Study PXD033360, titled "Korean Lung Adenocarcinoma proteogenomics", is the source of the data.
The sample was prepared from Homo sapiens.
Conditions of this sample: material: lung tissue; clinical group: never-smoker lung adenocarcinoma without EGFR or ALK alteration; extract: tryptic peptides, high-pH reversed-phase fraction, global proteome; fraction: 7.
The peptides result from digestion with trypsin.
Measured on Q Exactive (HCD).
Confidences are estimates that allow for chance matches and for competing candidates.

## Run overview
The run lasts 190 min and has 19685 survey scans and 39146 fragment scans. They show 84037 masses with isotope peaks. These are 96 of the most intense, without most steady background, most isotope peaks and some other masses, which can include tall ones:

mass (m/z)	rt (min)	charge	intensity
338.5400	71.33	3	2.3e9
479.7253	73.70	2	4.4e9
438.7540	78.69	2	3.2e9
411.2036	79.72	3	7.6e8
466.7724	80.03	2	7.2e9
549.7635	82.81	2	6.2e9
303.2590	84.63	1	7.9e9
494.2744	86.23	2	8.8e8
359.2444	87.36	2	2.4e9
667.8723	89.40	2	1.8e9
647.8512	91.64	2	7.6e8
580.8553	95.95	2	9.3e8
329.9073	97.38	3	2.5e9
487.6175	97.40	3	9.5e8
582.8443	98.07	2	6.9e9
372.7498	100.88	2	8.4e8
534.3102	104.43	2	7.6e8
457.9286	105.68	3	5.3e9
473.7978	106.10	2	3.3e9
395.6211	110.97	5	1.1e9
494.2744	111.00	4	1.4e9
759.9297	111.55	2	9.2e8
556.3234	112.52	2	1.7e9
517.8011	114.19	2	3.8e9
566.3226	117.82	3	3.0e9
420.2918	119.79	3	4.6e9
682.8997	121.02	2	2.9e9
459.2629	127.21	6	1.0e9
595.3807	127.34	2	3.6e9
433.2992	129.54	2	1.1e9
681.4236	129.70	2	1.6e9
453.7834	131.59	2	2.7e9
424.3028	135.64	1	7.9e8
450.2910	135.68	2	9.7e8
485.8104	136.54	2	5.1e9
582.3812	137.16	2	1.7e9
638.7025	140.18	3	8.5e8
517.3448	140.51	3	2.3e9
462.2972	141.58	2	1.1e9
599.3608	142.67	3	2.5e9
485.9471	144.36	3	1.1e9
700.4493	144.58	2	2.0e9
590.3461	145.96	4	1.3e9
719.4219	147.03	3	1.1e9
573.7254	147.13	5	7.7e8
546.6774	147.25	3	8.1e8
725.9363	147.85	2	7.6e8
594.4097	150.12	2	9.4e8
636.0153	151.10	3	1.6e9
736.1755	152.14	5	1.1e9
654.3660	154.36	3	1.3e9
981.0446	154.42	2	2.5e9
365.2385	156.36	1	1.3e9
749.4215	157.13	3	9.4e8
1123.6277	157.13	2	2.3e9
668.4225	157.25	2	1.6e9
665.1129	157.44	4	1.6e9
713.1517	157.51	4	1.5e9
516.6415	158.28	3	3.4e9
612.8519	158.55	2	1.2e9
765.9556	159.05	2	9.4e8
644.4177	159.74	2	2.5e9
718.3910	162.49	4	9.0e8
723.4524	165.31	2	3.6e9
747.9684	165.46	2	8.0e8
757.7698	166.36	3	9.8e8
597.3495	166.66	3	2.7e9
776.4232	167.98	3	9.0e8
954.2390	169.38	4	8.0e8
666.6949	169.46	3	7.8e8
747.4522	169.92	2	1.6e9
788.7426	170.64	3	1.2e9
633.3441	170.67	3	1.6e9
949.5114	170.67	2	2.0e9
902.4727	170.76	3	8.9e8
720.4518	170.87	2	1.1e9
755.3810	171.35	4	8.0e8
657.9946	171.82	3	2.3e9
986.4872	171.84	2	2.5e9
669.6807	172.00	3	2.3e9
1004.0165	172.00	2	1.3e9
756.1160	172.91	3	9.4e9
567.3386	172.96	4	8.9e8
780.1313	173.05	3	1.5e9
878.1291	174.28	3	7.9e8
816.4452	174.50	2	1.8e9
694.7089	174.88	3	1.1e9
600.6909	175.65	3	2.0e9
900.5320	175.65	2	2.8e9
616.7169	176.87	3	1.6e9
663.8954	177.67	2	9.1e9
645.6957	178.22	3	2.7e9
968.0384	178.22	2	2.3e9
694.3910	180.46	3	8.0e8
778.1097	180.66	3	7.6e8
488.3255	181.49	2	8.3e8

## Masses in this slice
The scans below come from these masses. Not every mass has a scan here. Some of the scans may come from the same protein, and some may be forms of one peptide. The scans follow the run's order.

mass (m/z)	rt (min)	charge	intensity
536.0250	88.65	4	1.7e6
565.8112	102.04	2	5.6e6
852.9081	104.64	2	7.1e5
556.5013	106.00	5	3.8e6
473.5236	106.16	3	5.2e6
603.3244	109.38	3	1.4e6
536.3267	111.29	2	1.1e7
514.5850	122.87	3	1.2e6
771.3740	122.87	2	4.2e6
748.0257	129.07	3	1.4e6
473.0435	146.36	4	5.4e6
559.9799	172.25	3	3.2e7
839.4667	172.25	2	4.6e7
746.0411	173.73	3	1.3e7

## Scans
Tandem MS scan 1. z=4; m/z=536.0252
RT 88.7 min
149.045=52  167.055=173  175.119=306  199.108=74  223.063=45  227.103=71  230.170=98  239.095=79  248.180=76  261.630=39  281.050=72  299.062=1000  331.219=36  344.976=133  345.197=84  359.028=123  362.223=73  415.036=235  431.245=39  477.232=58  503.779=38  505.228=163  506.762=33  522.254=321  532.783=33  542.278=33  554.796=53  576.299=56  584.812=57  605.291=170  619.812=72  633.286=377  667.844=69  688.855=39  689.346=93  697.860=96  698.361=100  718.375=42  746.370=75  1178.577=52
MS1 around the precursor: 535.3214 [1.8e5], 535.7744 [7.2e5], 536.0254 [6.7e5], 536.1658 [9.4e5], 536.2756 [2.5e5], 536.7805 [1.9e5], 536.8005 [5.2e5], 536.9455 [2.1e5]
Best match: (+229.16)-DC(+57.02)QLPESPAERAPERR via the M+1 peak - 0.90
Peak annotations: 633.286 is b3, 175.119 is y1, 605.291 is a3, 505.228 is b2, 698.361 is y12 2+ isotope, 230.170 is whole tag, 697.860 is y12 2+, 689.346 is y12-NH3 2+, 345.197 is b1, 746.370 is b4, 477.232 is a2, 584.812 is y10 2+, 576.299 is y10-NH3 2+, 718.375 is a4, 688.855 is y12-H2O 2+, 331.219 is y2, 532.783 is y9-NH3 2+

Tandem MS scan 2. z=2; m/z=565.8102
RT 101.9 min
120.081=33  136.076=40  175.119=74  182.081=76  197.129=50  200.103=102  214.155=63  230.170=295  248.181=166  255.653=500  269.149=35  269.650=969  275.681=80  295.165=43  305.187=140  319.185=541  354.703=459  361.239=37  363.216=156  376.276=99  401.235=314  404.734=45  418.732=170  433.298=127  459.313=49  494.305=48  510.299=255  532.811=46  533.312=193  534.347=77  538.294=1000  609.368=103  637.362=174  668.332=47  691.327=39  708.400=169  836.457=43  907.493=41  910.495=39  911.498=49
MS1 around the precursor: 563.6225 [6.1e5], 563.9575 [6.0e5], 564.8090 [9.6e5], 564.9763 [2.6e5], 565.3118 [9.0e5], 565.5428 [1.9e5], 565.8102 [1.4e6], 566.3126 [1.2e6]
Best match: (+229.16)-GGGHVAQIY - 0.99
Peak annotations: 538.294 is b4, 269.650 is b4 2+, 319.185 is b5 2+, 354.703 is b6 2+, 401.235 is b3, 230.170 is whole tag, 510.299 is a4, 637.362 is b5, 418.732 is b7 2+, 708.400 is b6, 609.368 is a5, 200.103 is internal-AQ, 182.081 is y1, 836.457 is b7, 295.165 is y2, 136.076 is imm(Y)

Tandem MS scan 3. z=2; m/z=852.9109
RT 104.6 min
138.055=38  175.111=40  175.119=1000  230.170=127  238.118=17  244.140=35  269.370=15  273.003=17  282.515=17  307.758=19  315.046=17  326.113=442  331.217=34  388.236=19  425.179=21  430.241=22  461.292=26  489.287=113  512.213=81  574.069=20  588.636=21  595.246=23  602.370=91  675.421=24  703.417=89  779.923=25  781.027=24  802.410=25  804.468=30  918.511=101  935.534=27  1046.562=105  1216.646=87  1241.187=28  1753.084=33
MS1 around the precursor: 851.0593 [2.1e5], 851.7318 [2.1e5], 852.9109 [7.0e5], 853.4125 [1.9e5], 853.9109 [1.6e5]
Best match: (+229.16)-TGTLTTNQM(+15.99)SVC(+47.98)R - 0.90
Peak annotations: 175.119 is y1, 326.113 is y2, 230.170 is whole tag, 489.287 is b3, 1046.562 is b8, 918.511 is b7, 602.370 is b4, 703.417 is b5, 512.213 is y4, 331.217 is b1, 804.468 is b6, 461.292 is a3, 675.421 is a5, 595.246 is y5-CH4SO, 425.179 is y3, 388.236 is b2

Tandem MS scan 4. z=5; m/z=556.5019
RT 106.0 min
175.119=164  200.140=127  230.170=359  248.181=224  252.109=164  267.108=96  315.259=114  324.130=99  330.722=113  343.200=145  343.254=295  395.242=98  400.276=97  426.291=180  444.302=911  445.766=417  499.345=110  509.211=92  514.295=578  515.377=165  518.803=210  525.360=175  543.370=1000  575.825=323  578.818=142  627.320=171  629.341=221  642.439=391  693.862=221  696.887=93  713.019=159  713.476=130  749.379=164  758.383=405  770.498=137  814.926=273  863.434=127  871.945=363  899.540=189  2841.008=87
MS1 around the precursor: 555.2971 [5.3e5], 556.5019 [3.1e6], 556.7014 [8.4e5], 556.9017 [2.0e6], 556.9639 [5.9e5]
Best match: (+229.16)-ITVVAGEHNIEETEHTEQK(+229.16)R - 0.99
Peak annotations: 543.370 is b3, 444.302 is b2, 514.295 is y6 2+, 445.766 is y5 2+, 758.383 is y10 2+, 642.439 is b4, 871.945 is y12 2+, 230.170 is whole tag, 575.825 is b9 2+, 343.254 is b1, 814.926 is y11 2+, 693.862 is y9 2+, 629.341 is y8 2+, 518.803 is b8 2+, 899.540 is b7, 426.291 is b2-H2O, 525.360 is b3-H2O, 627.320 is y13 3+, 515.377 is a3, 252.109 is internal-HN, 175.119 is y1, 749.379 is y10-H2O 2+, 713.019 is y16 3+, 343.200 is y6 3+, 578.818 is y7 2+, 770.498 is b6, 713.476 is b5, 863.434 is y12-NH3 2+, 315.259 is a1, 330.722 is y3 2+, 324.130 is internal-GEH, 395.242 is y4 2+, 267.108 is internal-EH, 696.887 is b11 2+

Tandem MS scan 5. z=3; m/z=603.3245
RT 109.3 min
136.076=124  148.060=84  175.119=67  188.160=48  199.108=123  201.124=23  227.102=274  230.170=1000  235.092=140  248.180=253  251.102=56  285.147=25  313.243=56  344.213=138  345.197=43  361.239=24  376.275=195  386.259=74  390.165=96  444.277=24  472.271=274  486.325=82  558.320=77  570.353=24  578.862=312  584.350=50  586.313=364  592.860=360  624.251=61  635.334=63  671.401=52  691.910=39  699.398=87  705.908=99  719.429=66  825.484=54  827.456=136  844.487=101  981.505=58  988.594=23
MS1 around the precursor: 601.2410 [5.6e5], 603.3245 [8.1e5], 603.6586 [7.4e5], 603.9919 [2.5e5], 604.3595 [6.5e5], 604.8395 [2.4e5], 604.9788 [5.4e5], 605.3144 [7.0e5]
Best match: (+229.16)-NQNIQK(+229.16)PEYSE - 0.99
Peak annotations: 230.170 is whole tag, 586.313 is b3, 592.860 is b6 2+, 472.271 is b2, 235.092 is y2, 344.213 is b1, 827.456 is b5, 136.076 is imm(Y), 705.908 is b8 2+, 390.165 is internal-PEY, 699.398 is b4, 148.060 is y1, 558.320 is a3, 624.251 is y5, 981.505 is y6, 671.401 is a4, 584.350 is b6-NH3 2+, 444.277 is a2

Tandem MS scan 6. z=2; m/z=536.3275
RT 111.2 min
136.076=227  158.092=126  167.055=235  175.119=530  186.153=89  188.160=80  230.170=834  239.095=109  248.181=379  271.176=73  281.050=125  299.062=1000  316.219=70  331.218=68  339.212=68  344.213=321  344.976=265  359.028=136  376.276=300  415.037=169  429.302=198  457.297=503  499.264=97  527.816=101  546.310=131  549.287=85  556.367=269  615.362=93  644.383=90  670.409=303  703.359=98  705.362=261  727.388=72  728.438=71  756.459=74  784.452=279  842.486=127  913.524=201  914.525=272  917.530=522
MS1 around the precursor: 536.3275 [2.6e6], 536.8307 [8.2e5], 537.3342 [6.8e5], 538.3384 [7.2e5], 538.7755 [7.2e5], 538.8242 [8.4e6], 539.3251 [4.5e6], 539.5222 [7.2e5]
Best match: (+229.16)-NLVNNLR - 0.99
Peak annotations: 230.170 is whole tag, 175.119 is y1, 457.297 is b2, 344.213 is b1, 670.409 is b4, 784.452 is b5, 556.367 is b3, 429.302 is a2, 158.092 is y1-NH3, 527.816 is precursor-NH3 2+, 499.264 is y4-NH3, 615.362 is y5, 756.459 is a5, 271.176 is y2-NH3, 728.438 is y6, 316.219 is a1

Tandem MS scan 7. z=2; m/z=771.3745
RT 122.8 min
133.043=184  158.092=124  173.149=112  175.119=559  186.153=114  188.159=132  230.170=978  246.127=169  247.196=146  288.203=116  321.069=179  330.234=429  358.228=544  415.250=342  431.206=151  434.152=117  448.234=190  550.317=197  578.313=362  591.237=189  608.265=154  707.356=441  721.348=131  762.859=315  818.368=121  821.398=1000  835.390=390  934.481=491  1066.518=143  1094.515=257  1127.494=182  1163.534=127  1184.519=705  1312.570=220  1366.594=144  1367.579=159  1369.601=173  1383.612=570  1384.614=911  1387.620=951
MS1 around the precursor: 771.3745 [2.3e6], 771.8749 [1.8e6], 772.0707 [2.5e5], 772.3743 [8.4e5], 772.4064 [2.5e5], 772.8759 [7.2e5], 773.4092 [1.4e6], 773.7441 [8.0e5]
Best match: (+229.16)-QGYENLC(+57.02)C(+57.02)LR - 0.99
Peak annotations: 821.398 is b5, 230.170 is whole tag, 1184.519 is y9, 175.119 is y1, 358.228 is b1, 934.481 is b6, 707.356 is b4, 330.234 is a1, 835.390 is y6, 578.313 is b3, 415.250 is b2, 762.859 is precursor-NH3 2+, 1094.515 is b7, 550.317 is a3, 448.234 is y3, 591.237 is y4-NH3, 133.043 is imm(C(cam)), 1127.494 is y8, 321.069 is internal-C(+57.02)C(+57.02), 608.265 is y4, 431.206 is y3-NH3, 1066.518 is a7, 721.348 is y5, 158.092 is y1-NH3, 818.368 is y6-NH3, 434.152 is internal-LC(+57.02)C(+57.02), 288.203 is y2

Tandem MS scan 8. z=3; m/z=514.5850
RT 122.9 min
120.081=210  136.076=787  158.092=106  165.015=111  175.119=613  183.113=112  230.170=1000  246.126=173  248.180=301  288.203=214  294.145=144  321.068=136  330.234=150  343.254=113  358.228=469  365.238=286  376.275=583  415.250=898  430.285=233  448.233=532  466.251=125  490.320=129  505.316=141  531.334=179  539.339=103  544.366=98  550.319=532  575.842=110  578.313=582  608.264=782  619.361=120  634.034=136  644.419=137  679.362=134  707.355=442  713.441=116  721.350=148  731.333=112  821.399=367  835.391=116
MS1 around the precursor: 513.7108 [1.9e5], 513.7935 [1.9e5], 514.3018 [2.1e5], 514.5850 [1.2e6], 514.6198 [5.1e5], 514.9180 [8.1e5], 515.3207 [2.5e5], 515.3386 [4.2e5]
Same neutral mass as scan 7, at another charge and at about the same time. Shared peaks include that scan's b4, b5, y1, y2, y3, y4, y5 and y6.
Best match: (+229.16)-QGYENLC(+57.02)C(+57.02)LR - 0.99
Peak annotations: 230.170 is whole tag, 415.250 is b2, 136.076 is imm(Y), 608.264 is y4, 175.119 is y1, 578.313 is b3, 448.233 is y3, 550.319 is a3, 358.228 is b1, 707.355 is b4, 821.399 is b5, 288.203 is y2, 330.234 is a1, 721.350 is y5, 321.068 is internal-C(+57.02)C(+57.02), 679.362 is a4, 835.391 is y6, 158.092 is y1-NH3

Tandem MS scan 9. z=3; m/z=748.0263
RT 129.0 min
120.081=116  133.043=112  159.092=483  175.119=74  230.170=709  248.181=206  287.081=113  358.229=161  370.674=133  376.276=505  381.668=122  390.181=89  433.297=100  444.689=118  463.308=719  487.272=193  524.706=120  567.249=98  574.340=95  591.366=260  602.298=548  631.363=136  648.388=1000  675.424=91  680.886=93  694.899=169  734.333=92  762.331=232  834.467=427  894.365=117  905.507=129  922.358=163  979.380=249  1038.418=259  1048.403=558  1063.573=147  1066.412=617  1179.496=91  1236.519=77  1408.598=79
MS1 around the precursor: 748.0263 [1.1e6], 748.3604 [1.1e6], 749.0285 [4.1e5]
Best match: (+229.16)-QEDC(+57.02)C(+57.02)GSIGTAWGQSK(+229.16) - 0.99
Peak annotations: 648.388 is y4, 463.308 is y2, 230.170 is whole tag, 1066.412 is b7, 1048.403 is b7-H2O, 602.298 is b3, 376.276 is y1, 159.092 is imm(W), 834.467 is y5, 591.366 is y3, 1038.418 is a7, 979.380 is b6, 762.331 is b4, 487.272 is b2, 922.358 is b5, 358.229 is b1, 1063.573 is y8, 631.363 is y4-NH3, 905.507 is y6, 894.365 is a5, 133.043 is imm(C(cam)), 574.340 is y3-NH3, 734.333 is a4, 1179.496 is b8, 1408.598 is b11, 1236.519 is b9

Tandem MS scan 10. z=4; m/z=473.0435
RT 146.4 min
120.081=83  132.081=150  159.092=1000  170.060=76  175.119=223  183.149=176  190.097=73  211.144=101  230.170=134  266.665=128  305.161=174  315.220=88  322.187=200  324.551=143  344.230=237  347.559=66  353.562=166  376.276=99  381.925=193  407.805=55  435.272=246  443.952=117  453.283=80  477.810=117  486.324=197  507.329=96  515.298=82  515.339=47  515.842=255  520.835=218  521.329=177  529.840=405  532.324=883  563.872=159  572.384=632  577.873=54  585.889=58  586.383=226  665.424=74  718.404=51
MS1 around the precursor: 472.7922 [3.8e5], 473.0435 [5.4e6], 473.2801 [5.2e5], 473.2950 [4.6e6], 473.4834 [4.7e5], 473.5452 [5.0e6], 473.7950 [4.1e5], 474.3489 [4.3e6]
Best match: (+229.16)-RK(+229.16)VESLWPIFR - 0.99
Peak annotations: 159.092 is imm(W), 532.324 is y4, 529.840 is b5 2+, 435.272 is y3, 586.383 is b6 2+, 175.119 is y1, 520.835 is b5-H2O 2+, 322.187 is y2, 486.324 is b4 2+, 521.329 is b5-NH3 2+, 183.149 is internal-PI-CO, 305.161 is y2-NH3, 353.562 is b5 3+, 324.551 is b4 3+, 230.170 is whole tag, 266.665 is y4 2+, 477.810 is b4-NH3 2+, 211.144 is internal-PI, 120.081 is imm(F), 515.298 is y4-NH3, 453.283 is b7 3+, 577.873 is b6-NH3 2+, 718.404 is y5

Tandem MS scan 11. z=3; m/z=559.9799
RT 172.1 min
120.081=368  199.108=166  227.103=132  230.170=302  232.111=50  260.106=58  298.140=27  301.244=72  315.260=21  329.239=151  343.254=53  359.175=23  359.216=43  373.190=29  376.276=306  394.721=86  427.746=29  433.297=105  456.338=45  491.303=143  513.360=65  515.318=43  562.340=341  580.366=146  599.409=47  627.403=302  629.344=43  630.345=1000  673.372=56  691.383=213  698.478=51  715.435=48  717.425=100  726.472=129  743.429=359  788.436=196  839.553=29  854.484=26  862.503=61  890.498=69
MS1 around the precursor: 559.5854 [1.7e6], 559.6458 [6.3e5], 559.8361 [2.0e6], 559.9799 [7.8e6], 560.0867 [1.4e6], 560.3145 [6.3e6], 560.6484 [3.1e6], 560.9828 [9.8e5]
Best match: (+229.16)-VWDLFPEADK(+229.16) - 0.99
Peak annotations: 630.345 is b3, 120.081 is imm(F), 743.429 is b4, 562.340 is y3, 376.276 is y1, 230.170 is whole tag, 691.383 is y4, 788.436 is y5, 199.108 is internal-PE-CO, 329.239 is b1, 491.303 is y2, 227.103 is internal-PE, 394.721 is y5 2+, 301.244 is a1, 890.498 is b5, 862.503 is a5, 673.372 is y4-H2O, 715.435 is a4, 515.318 is b2, 298.140 is internal-PEA
Likely also present: (+229.16)-LLGNVLVC(+57.02)VLAHHFGK(+229.16) [z=4] - 433.297 is y2, 456.338 is b2, 513.360 is b3, 580.366 is y3, 627.403 is b4, 717.425 is y4, 726.472 is b5, 839.553 is b6, 854.484 is y5

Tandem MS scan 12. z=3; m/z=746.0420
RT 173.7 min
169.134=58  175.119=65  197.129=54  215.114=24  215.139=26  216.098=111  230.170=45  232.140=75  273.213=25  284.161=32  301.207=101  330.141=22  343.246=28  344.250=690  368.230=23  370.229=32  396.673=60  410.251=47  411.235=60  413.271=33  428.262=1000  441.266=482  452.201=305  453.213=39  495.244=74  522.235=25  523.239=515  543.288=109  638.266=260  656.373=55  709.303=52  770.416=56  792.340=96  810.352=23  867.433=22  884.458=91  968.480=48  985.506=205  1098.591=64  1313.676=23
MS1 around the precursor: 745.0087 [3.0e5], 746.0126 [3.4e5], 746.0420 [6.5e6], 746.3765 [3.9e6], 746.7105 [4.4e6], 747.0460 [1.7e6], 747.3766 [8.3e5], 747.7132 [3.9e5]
Best match: (+229.16)-AC(+47.98)ADATLSQITNNIDPVGR - 0.90
Peak annotations: 428.262 is y4, 523.239 is b3, 452.201 is b2, 638.266 is b4, 985.506 is y9, 216.098 is internal-SQ, 543.288 is y5, 301.207 is b1, 792.340 is b6-H2O, 884.458 is y8, 232.140 is y2, 495.244 is a3, 175.119 is y1, 1098.591 is y10, 411.235 is y4-NH3, 169.134 is internal-PV-CO, 770.416 is y7, 656.373 is y6, 197.129 is internal-PV, 709.303 is b5, 968.480 is y9-NH3, 410.251 is y4-H2O, 230.170 is whole tag, 215.139 is internal-TL, 273.213 is a1, 215.114 is y2-NH3, 810.352 is b6, 1313.676 is y12, 330.141 is internal-TNN, 867.433 is y8-NH3

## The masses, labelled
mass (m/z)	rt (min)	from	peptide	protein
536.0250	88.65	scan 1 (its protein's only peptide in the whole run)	(+229.16)-DC(+57.02)QLPESPAERAPERR via the M+1 peak	LTBP3 (rests on one peptide)
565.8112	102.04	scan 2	(+229.16)-GGGHVAQIY	RPS16
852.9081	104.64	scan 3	(+229.16)-TGTLTTNQM(+15.99)SVC(+47.98)R	ATP2A2 (or a close relative)
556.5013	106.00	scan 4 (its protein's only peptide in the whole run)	(+229.16)-ITVVAGEHNIEETEHTEQK(+229.16)R	F9 (rests on one peptide)
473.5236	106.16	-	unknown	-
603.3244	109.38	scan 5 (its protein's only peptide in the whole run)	(+229.16)-NQNIQK(+229.16)PEYSE	MGME1 (rests on one peptide)
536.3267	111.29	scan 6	(+229.16)-NLVNNLR	MNDA
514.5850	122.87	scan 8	(+229.16)-QGYENLC(+57.02)C(+57.02)LR	BUD31
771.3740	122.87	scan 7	(+229.16)-QGYENLC(+57.02)C(+57.02)LR	BUD31
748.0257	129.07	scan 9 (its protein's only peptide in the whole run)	(+229.16)-QEDC(+57.02)C(+57.02)GSIGTAWGQSK(+229.16)	LTBP3 (rests on one peptide)
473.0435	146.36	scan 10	(+229.16)-RK(+229.16)VESLWPIFR	BUD31
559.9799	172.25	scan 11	(+229.16)-VWDLFPEADK(+229.16)	EIF3CL (or a close relative)
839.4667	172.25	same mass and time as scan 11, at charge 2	(+229.16)-VWDLFPEADK(+229.16)	EIF3CL (or a close relative)
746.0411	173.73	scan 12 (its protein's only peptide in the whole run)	(+229.16)-AC(+47.98)ADATLSQITNNIDPVGR	GNB1 (rests on one peptide)

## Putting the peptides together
- Scans 1 and 9: 2 peptides of Latent-transforming growth factor beta-binding protein 3 (LTBP3, Q9NS15). These scans cover residues 300-315 and 1120-1135 of its 1303 residues.
- Scans 7, 8 and 10: 2 peptides of Protein BUD31 homolog (BUD31, P41223). These scans cover residues 41-51 and 95-104 of its 144 residues.